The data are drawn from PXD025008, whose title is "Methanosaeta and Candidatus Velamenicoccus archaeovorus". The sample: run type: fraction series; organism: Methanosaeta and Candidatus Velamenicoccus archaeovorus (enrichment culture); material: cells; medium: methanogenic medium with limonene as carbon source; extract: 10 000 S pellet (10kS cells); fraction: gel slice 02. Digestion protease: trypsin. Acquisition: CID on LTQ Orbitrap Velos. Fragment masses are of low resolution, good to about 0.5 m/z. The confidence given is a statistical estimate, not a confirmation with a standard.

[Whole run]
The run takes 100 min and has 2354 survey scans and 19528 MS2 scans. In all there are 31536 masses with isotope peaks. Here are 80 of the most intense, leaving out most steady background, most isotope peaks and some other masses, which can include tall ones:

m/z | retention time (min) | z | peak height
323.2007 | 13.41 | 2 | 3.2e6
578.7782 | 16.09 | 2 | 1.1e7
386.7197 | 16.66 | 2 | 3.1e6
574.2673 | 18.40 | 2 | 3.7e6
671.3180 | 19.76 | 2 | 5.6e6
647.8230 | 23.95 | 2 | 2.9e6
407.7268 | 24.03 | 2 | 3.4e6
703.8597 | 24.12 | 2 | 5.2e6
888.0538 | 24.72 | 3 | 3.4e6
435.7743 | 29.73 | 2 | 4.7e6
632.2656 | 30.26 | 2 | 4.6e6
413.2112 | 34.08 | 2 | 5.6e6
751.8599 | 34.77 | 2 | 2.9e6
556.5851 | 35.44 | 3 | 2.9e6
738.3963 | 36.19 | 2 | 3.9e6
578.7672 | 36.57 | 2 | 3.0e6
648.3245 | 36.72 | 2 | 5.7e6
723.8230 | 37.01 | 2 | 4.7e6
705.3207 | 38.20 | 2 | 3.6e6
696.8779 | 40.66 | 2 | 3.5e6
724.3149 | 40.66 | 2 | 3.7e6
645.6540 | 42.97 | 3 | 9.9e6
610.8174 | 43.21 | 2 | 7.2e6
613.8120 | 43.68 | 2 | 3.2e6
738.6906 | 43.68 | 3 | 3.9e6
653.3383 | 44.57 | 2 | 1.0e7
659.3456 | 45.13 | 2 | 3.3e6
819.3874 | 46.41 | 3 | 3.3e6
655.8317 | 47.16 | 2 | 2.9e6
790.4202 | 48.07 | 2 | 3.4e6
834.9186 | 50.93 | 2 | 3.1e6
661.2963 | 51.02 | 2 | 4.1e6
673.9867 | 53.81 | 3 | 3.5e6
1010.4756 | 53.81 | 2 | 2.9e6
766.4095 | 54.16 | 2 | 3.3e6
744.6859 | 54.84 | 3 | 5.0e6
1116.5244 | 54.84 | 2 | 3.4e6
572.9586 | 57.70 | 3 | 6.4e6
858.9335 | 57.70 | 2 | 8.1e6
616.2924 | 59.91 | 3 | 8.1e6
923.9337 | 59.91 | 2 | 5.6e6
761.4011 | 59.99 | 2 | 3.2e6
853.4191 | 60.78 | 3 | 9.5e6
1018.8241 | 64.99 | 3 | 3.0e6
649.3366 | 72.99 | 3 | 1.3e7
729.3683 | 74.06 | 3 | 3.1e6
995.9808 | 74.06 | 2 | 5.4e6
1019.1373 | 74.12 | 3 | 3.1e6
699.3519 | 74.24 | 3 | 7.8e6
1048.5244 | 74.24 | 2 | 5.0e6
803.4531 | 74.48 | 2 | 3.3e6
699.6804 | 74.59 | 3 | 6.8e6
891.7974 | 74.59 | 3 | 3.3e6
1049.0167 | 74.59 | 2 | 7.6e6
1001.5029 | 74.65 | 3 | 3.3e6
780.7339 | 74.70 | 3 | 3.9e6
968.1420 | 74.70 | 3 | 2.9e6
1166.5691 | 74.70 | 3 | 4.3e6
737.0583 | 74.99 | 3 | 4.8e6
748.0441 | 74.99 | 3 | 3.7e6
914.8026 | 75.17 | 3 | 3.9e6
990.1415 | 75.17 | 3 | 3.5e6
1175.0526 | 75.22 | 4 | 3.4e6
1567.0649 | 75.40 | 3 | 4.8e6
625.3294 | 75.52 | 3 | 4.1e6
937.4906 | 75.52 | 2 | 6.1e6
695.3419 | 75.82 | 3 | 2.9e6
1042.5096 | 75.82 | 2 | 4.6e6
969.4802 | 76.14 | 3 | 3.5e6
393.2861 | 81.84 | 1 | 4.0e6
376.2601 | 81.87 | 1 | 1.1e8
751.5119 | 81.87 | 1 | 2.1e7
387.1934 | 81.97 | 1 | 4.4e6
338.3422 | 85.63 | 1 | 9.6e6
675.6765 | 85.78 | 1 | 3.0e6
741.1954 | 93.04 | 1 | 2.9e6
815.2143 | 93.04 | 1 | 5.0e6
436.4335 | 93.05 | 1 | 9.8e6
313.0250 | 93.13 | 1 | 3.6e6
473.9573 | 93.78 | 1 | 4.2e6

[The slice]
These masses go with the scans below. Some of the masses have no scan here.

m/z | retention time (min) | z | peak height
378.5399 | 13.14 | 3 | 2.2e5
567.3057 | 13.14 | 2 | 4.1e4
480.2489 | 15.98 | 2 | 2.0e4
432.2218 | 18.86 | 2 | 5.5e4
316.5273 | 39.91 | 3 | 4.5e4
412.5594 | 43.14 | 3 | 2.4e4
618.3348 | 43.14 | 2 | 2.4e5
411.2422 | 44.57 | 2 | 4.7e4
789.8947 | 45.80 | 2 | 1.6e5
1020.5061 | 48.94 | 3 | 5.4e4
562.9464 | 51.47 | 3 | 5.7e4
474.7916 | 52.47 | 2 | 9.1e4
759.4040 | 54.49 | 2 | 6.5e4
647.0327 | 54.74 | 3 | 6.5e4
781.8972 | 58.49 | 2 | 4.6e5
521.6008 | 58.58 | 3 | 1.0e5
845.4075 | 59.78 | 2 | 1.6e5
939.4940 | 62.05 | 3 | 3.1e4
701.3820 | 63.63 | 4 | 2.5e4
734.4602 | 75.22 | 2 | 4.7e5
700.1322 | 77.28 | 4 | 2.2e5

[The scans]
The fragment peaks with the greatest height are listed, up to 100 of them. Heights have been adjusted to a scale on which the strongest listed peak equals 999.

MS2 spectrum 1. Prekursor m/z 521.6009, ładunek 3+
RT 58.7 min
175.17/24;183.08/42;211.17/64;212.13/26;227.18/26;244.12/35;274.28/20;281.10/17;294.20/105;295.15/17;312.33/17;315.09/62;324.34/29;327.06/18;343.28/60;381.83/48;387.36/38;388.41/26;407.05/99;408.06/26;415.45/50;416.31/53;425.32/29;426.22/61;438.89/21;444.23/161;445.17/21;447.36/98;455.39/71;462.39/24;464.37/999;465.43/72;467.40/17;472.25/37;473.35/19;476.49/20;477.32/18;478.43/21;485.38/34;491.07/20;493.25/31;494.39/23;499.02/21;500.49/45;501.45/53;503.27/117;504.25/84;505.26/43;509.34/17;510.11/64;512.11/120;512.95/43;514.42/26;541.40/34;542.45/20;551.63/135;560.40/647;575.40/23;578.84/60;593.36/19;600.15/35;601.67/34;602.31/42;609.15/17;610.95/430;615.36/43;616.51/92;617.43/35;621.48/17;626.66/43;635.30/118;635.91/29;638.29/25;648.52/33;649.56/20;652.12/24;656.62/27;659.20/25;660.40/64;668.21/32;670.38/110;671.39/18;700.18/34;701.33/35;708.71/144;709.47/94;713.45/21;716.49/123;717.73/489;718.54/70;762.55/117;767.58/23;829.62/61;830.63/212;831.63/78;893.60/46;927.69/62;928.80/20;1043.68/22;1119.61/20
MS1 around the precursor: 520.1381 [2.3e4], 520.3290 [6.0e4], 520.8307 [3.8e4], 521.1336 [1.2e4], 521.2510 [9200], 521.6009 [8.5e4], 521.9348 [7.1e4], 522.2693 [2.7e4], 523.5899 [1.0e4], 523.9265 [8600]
Matches:
* GADVTPEMNQLLFK 0.99
Fragment ions:
y2	294.20
y3	407.05
y5	648.52
y6	762.55
y7	893.60
y7++	447.36
y8++	512.11
y9	1119.61
y9++	560.40
y10++	610.95
y11++	660.40
y12++	717.73
b3	244.12
b4	343.28
b5	444.23
b6	541.40
b7	670.38
b12++	635.30
b5-H2O	426.22
y9-H2O++ or y9-NH3++	551.63
y3 iso1	408.06
b5 iso1	445.17
b7 iso1	671.39

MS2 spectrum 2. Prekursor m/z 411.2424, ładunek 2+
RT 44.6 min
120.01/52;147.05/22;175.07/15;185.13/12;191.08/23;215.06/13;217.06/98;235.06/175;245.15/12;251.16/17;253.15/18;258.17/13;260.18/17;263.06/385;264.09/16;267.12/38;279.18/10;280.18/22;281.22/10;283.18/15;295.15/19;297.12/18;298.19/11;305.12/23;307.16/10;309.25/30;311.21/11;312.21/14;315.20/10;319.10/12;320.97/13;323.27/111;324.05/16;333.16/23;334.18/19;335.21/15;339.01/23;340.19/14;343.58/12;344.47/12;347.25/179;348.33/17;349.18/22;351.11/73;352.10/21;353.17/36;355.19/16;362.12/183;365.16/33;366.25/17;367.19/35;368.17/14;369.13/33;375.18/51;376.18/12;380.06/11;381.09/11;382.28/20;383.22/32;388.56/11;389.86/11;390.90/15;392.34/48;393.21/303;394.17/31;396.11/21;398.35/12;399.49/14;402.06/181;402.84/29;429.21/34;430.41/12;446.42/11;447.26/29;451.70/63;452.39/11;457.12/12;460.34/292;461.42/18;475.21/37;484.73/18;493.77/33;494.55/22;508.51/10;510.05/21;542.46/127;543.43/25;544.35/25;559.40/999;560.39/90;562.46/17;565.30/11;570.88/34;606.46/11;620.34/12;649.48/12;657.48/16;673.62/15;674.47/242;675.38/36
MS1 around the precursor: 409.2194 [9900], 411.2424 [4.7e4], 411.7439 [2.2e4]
Matches:
* FDVISIK 0.99
Fragment ions:
y1	147.05
y3	347.25
y4	460.34
y5	559.40
y5++	280.18
y6	674.47
b2	263.06
b3	362.12
b4	475.21
y5-NH3	542.46
b5-H2O	544.35
a2	235.06
a4	447.26
p-H2O++	402.06
y4 iso1	461.42
y5-NH3 iso1	543.43
y5 iso1	560.39

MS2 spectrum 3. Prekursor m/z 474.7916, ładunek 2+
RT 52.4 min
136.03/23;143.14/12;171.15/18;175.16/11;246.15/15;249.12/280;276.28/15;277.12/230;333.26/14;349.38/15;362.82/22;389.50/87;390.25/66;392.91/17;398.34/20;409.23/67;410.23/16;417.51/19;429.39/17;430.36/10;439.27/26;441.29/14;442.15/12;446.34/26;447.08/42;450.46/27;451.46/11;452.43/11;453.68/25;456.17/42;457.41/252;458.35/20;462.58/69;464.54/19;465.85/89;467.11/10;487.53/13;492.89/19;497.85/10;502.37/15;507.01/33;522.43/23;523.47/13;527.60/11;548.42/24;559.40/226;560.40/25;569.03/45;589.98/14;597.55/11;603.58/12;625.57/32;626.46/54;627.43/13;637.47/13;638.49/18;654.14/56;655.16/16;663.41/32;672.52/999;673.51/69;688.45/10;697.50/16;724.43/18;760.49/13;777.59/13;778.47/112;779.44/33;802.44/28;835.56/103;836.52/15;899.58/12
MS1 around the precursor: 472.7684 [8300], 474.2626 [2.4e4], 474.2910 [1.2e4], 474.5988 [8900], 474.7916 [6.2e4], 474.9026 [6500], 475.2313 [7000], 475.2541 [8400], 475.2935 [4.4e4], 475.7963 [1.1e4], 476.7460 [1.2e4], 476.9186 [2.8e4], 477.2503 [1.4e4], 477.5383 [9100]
Matches:
* IYLGLLEK 0.99
Fragment ions:
y5	559.40
y6	672.52
y7	835.56
b2	277.12
b3	390.25
b5	560.40
b6	673.51
b7	802.44
a2	249.12
p-H2O++	465.85
immonium Y	136.03
y7 iso1	836.52

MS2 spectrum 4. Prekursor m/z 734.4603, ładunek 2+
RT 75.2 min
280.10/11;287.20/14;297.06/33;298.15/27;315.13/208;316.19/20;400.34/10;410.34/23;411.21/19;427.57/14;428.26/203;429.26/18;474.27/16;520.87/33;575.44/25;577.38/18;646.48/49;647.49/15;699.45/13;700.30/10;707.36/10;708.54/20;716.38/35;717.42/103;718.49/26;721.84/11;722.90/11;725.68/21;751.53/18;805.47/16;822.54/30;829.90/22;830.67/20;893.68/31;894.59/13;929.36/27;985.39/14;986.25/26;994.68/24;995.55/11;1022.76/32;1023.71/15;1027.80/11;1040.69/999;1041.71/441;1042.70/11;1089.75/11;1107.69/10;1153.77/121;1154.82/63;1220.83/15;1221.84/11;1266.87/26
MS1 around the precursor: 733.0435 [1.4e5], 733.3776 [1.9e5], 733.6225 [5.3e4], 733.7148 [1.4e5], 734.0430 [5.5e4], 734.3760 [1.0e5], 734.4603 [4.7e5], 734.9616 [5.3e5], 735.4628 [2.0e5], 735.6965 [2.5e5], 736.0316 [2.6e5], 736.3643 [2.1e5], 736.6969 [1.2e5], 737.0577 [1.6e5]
Matches:
* NSLLPILAATLLTK 0.99
Fragment ions:
y5	575.44
y6	646.48
y7	717.42
y10	1040.69
y10++	520.87
y11	1153.77
y12	1266.87
b3	315.13
b4	428.26
b7	751.53
b8	822.54
b9	893.68
b10	994.68
b11	1107.69
b12	1220.83
y10-H2O	1022.76
b3-H2O	297.06
b4-H2O	410.34
p-H2O++	725.68
b4 iso1	429.26
y6 iso1	647.49
y7 iso1	718.49
b9 iso1	894.59
b10 iso1	995.55
y10 iso1	1041.71
y11 iso1	1154.82
b12 iso1	1221.84

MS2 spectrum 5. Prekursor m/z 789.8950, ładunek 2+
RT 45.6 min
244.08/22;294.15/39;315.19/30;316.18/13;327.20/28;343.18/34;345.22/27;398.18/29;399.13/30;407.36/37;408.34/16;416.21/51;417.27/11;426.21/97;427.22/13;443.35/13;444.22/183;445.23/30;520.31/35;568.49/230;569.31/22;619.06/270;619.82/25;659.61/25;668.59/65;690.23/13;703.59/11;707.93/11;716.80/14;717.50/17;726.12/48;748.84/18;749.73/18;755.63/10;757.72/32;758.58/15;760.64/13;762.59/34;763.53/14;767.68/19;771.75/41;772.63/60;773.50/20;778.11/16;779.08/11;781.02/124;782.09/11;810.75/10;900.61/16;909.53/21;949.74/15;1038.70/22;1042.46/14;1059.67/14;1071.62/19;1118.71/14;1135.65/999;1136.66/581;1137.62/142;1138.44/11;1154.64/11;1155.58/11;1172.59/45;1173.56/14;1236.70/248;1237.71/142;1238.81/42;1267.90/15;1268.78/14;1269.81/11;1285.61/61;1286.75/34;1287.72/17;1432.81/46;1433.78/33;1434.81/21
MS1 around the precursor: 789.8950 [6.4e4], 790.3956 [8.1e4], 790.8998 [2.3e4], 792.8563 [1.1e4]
Against scan 1, this peptide measures about 15.99 Da heavier. Shared peaks include that scan's b3, b4, b5, y2, y3 and y6. Moved by the same mass, divided by the ion's charge: scan 1's y7 to 909.53, y9 to 1135.65, y9++ to 568.49, y10++ to 619.06, y11++ to 668.59.
Matches:
* GADVTPEM(ox)NQLLFK 0.99
Fragment ions:
y2	294.15
y3	407.36
y4	520.31
y6	762.59
y7	909.53
y8	1038.70
y9	1135.65
y9++	568.49
y10	1236.70
y10++	619.06
y11++	668.59
y12++	726.12
b3	244.08
b4	343.18
b5	444.22
b11	1172.59
b12	1285.61
b5-H2O	426.21
a4	315.19
a5	416.21
p-H2O++	781.02
b5-H2O iso1	427.22
b5 iso1	445.23
y6 iso1	763.53
y9 iso1	1136.66
b11 iso1	1173.56
y10 iso1	1237.71
b12 iso1	1286.75

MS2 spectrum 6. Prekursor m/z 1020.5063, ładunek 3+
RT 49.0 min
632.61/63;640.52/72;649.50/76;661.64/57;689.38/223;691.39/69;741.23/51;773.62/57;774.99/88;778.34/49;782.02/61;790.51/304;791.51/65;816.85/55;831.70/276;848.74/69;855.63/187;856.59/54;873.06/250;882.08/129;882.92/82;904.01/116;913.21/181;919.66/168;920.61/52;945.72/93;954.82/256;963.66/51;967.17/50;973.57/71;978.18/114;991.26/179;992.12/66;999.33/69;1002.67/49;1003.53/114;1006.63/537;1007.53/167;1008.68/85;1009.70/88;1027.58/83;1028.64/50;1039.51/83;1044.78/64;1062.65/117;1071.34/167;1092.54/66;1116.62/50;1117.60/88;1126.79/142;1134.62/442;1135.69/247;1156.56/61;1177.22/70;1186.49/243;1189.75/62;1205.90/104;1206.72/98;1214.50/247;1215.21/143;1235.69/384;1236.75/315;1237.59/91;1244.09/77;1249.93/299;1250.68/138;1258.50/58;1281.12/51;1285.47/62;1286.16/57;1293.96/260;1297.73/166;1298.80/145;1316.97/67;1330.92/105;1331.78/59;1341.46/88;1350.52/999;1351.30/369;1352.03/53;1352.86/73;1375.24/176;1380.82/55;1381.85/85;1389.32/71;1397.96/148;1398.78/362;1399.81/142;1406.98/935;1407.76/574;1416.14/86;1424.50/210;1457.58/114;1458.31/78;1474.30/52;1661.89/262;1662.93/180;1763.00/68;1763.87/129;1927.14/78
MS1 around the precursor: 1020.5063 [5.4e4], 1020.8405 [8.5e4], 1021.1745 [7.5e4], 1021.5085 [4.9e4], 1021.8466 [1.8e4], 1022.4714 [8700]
Matches: not identified

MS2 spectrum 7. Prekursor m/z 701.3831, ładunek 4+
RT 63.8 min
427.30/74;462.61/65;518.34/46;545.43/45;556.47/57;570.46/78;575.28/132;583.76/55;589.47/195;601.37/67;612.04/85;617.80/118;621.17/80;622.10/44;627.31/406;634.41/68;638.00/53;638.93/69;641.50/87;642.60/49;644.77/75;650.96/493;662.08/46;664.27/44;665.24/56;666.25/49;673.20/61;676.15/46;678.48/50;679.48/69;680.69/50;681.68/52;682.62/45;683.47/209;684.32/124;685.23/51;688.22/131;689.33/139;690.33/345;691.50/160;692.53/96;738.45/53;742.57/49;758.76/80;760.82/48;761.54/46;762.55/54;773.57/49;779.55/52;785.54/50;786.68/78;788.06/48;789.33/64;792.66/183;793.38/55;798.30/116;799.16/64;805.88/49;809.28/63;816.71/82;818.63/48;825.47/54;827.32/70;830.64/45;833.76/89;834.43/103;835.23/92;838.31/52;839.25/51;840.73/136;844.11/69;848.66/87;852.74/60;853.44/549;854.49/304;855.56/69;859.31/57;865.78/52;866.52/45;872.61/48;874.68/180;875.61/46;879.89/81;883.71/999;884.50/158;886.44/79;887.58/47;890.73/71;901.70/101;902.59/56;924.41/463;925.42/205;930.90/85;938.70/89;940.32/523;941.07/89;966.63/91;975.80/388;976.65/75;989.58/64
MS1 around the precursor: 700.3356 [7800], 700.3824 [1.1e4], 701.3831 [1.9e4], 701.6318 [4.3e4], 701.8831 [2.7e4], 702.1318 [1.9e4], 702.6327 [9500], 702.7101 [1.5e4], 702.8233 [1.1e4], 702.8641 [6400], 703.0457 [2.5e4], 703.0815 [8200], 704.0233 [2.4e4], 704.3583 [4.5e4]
Matches:
* IGLPVVVRPAYTLGGTGGGIAYN(deam)GEELK 0.80
Fragment ions:
y4	518.34
y5	575.28
y6	690.33
y7	853.44
y8	924.41
y25+++	840.73
b7	678.48
b19++	883.71
b20++	940.32
b21++	975.80
b19-H2O++	874.68
b21-H2O++	966.63
y6 iso1	691.50
y7 iso1	854.49
y8 iso1	925.42

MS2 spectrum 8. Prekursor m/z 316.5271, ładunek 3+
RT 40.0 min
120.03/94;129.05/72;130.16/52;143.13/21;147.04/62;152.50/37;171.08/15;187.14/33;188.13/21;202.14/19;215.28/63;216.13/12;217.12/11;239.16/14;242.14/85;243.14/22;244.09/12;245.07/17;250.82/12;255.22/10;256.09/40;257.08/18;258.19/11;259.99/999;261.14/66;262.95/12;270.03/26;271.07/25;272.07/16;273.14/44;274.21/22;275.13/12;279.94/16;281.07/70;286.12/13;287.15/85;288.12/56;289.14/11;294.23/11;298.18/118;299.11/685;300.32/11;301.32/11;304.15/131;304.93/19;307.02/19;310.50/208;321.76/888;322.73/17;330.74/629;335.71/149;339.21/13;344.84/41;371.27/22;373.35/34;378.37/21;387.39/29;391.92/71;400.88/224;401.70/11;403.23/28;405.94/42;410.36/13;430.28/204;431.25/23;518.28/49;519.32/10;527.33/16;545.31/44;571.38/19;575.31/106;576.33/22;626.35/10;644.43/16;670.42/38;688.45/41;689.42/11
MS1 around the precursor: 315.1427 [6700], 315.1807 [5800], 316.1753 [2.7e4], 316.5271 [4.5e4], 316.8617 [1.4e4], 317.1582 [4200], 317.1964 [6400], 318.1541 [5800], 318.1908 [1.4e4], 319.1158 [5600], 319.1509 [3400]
Matches:
* FRVDGILK 0.99
Fragment ions:
y1	147.04
y3	373.35
y3++	187.14
y4	430.28
y5	545.31
y5++	273.14
y7++	400.88
b2	304.15
b3	403.23
b4	518.28
b5	575.31
b6	688.45
b6++	344.84
y1-H2O	129.05
y2-H2O	242.14
b2-NH3	287.15
b6-H2O++	335.71
b4++ or y2	259.99
p-H2O+++	310.50
immonium F	120.03
y4 iso1	431.25
b4 iso1	519.32
b5 iso1	576.33
b6 iso1	689.42

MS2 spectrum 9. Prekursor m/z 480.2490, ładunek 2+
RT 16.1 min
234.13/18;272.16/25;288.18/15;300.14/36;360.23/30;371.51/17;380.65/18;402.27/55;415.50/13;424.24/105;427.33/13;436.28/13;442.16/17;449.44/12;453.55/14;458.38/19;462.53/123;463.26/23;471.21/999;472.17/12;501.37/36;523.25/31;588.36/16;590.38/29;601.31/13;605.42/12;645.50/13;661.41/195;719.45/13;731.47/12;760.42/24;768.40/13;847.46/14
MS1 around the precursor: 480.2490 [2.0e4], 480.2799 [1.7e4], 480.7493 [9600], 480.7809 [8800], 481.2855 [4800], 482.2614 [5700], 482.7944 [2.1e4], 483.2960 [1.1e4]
Matches:
* QADGSVNIR 0.95
Fragment ions:
y3	402.27
y4	501.37
y7	760.42
p-H2O++	471.21

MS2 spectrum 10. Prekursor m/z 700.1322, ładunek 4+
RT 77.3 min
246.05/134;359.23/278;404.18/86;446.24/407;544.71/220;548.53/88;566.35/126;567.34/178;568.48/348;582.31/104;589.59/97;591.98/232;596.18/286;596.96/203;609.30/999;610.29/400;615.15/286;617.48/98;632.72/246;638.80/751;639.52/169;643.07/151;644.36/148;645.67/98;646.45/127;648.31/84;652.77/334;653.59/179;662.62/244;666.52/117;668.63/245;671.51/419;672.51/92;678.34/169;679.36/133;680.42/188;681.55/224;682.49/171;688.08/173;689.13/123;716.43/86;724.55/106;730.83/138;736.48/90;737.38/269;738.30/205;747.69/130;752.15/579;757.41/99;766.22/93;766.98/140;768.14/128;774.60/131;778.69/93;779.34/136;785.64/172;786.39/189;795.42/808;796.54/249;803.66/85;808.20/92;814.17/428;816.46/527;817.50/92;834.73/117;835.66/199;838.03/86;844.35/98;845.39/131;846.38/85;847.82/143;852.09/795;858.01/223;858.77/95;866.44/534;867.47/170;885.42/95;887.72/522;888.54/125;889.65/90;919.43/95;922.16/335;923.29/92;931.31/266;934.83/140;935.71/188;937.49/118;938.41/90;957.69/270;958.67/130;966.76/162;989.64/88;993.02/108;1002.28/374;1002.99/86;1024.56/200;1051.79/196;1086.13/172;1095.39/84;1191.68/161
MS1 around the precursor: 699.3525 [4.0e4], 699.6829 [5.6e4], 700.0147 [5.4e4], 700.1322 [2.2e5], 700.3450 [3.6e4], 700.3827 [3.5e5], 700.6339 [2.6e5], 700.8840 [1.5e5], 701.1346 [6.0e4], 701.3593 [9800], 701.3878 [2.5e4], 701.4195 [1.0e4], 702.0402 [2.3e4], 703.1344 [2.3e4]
Matches:
* ILDAAHLIAASDLVVEAASAAVSYSIAR 0.99
Fragment ions:
y2	246.05
y3	359.23
y4	446.24
y5	609.30
y7	795.42
y8	866.44
y9	937.49
y10	1024.56
b10	989.64
b12	1191.68
b13++	652.77
b15++	752.15
b16++	816.46
b17++	852.09
b18++	887.72
b21++	1002.28
b22++	1051.79
y6-H2O	678.34
y9-H2O	919.43
b7-H2O	716.43
b19-H2O++	922.16
y5 iso1	610.29
y7 iso1	796.54
y8 iso1	867.47
y9 iso1	938.41

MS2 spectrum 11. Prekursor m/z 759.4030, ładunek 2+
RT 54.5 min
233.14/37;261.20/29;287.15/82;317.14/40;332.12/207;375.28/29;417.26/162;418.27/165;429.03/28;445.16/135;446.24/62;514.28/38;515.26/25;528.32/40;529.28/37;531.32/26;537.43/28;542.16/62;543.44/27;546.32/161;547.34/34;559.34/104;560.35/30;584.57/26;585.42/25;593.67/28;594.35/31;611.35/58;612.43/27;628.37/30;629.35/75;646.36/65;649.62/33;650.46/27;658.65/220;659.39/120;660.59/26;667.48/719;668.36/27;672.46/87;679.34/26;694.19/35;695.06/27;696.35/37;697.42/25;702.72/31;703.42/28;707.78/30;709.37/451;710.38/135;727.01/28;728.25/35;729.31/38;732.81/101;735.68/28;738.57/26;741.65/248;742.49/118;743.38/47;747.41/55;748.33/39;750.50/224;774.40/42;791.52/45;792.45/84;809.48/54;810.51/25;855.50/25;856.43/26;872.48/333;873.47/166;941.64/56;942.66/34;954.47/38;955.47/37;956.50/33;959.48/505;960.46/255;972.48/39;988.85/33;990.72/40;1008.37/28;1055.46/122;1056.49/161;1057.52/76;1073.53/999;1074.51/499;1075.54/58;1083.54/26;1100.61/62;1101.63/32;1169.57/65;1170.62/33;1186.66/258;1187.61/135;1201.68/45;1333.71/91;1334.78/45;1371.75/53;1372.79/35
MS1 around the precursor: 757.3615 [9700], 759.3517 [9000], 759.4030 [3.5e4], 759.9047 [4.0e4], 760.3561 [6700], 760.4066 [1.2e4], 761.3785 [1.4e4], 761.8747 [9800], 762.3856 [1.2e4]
Matches:
* LAFINSYYQTGLK 0.99
Fragment ions:
y3	317.14
y4	418.27
y5	546.32
y6	709.37
y7	872.48
y8	959.48
y9	1073.53
y10	1186.66
y11	1333.71
y11++	667.48
b3	332.12
b4	445.16
b5	559.34
b6	646.36
b7	809.48
b8	972.48
b9	1100.61
b10	1201.68
b12	1371.75
y7-NH3	855.50
y9-H2O	1055.46
y9-NH3	1056.49
y10-NH3	1169.57
b6-H2O	628.37
b6-NH3	629.35
b7-NH3	792.45
b8-H2O	954.47
b9-NH3	1083.54
a4	417.26
a5	531.32
p-H2O++	750.50
y5 iso1	547.34
b5 iso1	560.35
y6 iso1	710.38
b7 iso1	810.51
y7 iso1	873.47
y8 iso1	960.46
y9-NH3 iso1	1057.52
y9 iso1	1074.51
b9 iso1	1101.63
y10-NH3 iso1	1170.62
y10 iso1	1187.61
y11 iso1	1334.78
b12 iso1	1372.79

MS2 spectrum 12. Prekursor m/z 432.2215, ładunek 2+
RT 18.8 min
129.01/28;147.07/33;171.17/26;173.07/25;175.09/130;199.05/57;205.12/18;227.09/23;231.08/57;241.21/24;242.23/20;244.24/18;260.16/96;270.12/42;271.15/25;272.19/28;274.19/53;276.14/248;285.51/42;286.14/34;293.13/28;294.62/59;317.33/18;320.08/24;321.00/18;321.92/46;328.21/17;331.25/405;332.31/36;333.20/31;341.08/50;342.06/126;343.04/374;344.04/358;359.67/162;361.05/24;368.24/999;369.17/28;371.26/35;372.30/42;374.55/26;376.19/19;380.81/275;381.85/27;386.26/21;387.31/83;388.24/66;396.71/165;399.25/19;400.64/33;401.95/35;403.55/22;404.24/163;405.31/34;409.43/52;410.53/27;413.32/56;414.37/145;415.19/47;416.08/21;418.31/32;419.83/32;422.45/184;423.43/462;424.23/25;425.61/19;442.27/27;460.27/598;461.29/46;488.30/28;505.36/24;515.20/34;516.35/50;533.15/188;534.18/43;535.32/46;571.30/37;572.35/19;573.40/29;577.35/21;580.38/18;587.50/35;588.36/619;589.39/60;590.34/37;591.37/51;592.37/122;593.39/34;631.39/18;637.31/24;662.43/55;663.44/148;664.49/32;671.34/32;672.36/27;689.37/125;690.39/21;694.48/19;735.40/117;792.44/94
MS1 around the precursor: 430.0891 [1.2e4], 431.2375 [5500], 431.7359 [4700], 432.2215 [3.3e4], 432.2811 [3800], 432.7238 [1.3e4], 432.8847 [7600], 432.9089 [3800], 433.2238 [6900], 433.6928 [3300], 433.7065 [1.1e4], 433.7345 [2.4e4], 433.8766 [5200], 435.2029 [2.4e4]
Matches:
* AGFQEGVR 0.99
Fragment ions:
y1	175.09
y2	274.19
y3	331.25
y4	460.27
y5	588.36
y6	735.40
y6++	368.24
y7	792.44
y7++	396.71
b2	129.01
b3	276.14
b4	404.24
b5	533.15
b7	689.37
y4-H2O	442.27
y5-NH3	571.30
b4-H2O	386.26
b7-H2O	671.34
p-H2O++	423.43
b4 iso1	405.31
y4 iso1	461.29
b5 iso1	534.18
y5 iso1	589.39
b7 iso1	690.39

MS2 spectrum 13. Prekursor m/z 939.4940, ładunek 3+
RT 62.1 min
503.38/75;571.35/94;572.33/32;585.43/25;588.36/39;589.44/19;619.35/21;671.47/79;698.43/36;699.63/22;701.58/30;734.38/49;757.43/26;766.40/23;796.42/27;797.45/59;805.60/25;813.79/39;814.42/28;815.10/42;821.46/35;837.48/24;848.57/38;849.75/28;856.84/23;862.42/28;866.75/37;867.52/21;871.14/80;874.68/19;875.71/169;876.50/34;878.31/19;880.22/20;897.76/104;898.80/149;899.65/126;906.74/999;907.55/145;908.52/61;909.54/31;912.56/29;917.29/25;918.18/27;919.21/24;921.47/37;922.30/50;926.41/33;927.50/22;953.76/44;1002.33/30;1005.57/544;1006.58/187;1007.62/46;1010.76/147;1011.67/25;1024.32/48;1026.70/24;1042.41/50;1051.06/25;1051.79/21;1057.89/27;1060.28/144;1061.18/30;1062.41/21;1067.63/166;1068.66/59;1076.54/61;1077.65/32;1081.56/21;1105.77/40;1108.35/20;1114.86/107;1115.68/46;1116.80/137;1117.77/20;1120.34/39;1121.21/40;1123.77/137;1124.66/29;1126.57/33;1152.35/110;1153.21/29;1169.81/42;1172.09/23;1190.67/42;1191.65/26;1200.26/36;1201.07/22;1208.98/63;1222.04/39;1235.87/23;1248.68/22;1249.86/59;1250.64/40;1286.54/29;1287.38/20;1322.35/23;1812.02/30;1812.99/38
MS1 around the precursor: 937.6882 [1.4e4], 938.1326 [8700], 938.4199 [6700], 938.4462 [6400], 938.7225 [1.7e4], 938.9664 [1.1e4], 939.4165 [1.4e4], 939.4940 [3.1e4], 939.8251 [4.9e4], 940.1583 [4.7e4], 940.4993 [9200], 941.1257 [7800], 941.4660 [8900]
Matches:
* TGEILALVNRPAYDLNAPSSYPVEAR 0.99
Fragment ions:
y5	571.35
y6	734.38
y7	821.46
y9	1005.57
y10	1076.54
y11	1190.67
y16++	875.71
y18++	1010.76
y19++	1060.28
y20++	1116.80
y21++	1152.35
b6	585.43
b7	698.43
b8	797.45
b10	1067.63
b12	1235.87
b14++	757.43
b16++	871.14
b17	1812.02
b17++	906.74
b21++	1123.77
b22++	1172.09
b17-H2O++	897.76
b21-H2O++	1114.86
y5 iso1	572.33
y9 iso1	1006.58
b10 iso1	1068.66
y10 iso1	1077.65
y11 iso1	1191.65
b17 iso1	1812.99

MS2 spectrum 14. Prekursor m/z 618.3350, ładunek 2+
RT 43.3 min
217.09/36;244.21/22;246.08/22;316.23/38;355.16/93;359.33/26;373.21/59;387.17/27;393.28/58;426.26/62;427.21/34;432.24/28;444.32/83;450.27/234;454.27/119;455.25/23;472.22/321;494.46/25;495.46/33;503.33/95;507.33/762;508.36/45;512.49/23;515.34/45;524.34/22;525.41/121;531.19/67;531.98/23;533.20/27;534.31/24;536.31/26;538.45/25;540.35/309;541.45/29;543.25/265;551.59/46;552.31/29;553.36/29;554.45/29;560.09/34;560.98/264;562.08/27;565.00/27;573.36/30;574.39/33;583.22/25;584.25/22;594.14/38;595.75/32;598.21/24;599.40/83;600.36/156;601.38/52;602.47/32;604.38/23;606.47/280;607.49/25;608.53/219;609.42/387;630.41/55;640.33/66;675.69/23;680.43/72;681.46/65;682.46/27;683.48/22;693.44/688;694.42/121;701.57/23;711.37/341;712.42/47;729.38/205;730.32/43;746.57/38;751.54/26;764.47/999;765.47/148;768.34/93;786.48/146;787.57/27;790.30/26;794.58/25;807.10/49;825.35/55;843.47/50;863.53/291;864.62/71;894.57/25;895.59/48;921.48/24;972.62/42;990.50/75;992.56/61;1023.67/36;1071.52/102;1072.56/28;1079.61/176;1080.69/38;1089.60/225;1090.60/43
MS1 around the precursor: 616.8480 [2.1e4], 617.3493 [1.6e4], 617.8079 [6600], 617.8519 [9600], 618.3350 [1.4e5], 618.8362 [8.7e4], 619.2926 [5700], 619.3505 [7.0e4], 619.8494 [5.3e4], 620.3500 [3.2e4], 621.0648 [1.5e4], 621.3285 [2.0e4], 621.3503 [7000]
Matches:
* GVSEVASVGGFVK 0.99
Fragment ions:
y3	393.28
y4	450.27
y5	507.33
y6	606.47
y7	693.44
y8	764.47
y9	863.53
y10	992.56
y11	1079.61
y11++	540.35
b3	244.21
b4	373.21
b5	472.22
b6	543.25
b7	630.41
b8	729.38
b9	786.48
b10	843.47
b11	990.50
b12	1089.60
b4-H2O	355.16
b5-H2O	454.27
b8-H2O	711.37
b9-H2O	768.34
b10-H2O	825.35
b12-H2O	1071.52
a5	444.32
p-H2O++	609.42
y5 iso1	508.36
y6 iso1	607.49
y7 iso1	694.42
b8-H2O iso1	712.42
b8 iso1	730.32
y8 iso1	765.47
b9 iso1	787.57
y9 iso1	864.62
b12-H2O iso1	1072.56
y11 iso1	1080.69
b12 iso1	1090.60

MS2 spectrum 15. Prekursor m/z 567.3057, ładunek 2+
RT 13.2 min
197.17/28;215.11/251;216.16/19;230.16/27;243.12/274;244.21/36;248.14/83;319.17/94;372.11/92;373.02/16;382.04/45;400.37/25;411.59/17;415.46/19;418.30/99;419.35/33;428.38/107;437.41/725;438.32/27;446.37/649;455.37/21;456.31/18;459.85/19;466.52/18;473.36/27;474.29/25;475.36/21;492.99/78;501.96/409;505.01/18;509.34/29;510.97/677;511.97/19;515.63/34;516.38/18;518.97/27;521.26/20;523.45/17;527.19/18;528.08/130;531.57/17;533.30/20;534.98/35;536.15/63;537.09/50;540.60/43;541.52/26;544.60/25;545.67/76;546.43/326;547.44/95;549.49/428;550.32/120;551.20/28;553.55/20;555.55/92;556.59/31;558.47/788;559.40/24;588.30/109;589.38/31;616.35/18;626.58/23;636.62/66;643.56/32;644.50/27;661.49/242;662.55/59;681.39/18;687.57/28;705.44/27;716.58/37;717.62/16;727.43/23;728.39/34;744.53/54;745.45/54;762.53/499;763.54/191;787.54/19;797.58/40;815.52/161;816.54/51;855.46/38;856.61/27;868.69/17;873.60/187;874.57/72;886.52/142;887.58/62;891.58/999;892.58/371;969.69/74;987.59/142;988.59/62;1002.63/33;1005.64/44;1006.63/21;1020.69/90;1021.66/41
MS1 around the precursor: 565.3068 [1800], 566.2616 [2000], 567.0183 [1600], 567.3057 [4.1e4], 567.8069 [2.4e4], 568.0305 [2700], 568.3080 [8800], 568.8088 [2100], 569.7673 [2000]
Matches:
* LEETDKVATK 0.99
Fragment ions:
y2	248.14
y3	319.17
y4	418.30
y5	546.43
y6	661.49
y7	762.53
y8	891.58
y8++	446.37
y9	1020.69
y9++	510.97
b2	243.12
b3	372.11
b4	473.36
b5	588.30
b7	815.52
b8	886.52
b9	987.59
y4-H2O	400.37
y7-H2O	744.53
y8-H2O	873.60
y8-H2O++	437.41
y9-H2O	1002.63
y9-H2O++	501.96
b4-H2O	455.37
a2	215.11
p-H2O++	558.47
b3 iso1	373.02
y4 iso1	419.35
y5 iso1	547.44
b5 iso1	589.38
y6 iso1	662.55
y7 iso1	763.54
b7 iso1	816.54
b8 iso1	887.58
y8 iso1	892.58
b9 iso1	988.59
y9 iso1	1021.66

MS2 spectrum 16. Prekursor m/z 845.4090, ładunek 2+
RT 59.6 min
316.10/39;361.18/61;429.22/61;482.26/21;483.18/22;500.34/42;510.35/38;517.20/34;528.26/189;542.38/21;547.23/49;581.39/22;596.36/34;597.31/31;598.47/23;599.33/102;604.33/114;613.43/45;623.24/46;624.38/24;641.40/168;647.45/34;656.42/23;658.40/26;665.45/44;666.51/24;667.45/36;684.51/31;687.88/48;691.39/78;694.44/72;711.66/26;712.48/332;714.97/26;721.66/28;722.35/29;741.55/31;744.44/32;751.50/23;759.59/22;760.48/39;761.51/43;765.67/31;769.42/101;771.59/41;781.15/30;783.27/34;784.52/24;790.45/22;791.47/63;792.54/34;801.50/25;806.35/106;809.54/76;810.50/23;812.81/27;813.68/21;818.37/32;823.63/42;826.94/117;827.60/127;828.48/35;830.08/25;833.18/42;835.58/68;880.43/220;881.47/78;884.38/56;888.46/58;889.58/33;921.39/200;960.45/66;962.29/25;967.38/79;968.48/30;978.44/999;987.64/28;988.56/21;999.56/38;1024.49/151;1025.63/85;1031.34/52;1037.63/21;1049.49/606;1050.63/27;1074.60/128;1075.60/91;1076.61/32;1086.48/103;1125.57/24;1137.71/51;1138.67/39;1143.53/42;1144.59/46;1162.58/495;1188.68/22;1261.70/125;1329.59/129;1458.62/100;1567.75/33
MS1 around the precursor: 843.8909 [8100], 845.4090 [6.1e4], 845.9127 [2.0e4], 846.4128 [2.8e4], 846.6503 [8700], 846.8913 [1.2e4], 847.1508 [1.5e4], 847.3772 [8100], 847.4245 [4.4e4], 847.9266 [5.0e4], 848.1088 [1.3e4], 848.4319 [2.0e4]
Matches:
* FVASFIGSPPM(ox)NFMK with an M+1 precursor 0.40
* FVASFIGSPPMNFM(ox)K with an M+1 precursor 0.25
Positional isomers that this scan does not fully resolve.
Fragment ions for the leading candidate:
y6	783.27
y7	880.43
y8	967.38
y9	1024.49
b6	665.45
b7	722.35
b8	809.54
b6-H2O	647.45
b8-H2O	791.47
b9-H2O	888.46
b6 iso1	666.51
b8-H2O iso1	792.54
b8 iso1	810.50
y7 iso1	881.47
b9-H2O iso1	889.58
y8 iso1	968.48
y9 iso1	1025.63

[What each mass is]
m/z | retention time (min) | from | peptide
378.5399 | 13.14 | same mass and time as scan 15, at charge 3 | LEETDKVATK
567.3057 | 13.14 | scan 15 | LEETDKVATK
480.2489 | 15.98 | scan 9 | QADGSVNIR
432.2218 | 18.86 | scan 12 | AGFQEGVR
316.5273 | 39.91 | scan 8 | FRVDGILK
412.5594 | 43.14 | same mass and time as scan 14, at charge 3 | GVSEVASVGGFVK
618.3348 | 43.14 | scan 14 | GVSEVASVGGFVK
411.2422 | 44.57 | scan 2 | FDVISIK
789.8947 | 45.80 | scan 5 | GADVTPEM(ox)NQLLFK
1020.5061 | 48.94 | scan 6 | unknown
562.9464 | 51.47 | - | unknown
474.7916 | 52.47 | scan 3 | IYLGLLEK
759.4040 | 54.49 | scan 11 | LAFINSYYQTGLK
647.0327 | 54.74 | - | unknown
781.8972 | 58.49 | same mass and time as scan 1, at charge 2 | GADVTPEMNQLLFK
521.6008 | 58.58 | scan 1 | GADVTPEMNQLLFK
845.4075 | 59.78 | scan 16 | FVASFIGSPPM(ox)NFMK with an M+1 precursor (only a guess)
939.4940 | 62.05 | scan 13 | TGEILALVNRPAYDLNAPSSYPVEAR
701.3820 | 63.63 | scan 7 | IGLPVVVRPAYTLGGTGGGIAYN(deam)GEELK (uncertain)
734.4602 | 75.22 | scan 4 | NSLLPILAATLLTK
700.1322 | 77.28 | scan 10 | ILDAAHLIAASDLVVEAASAAVSYSIAR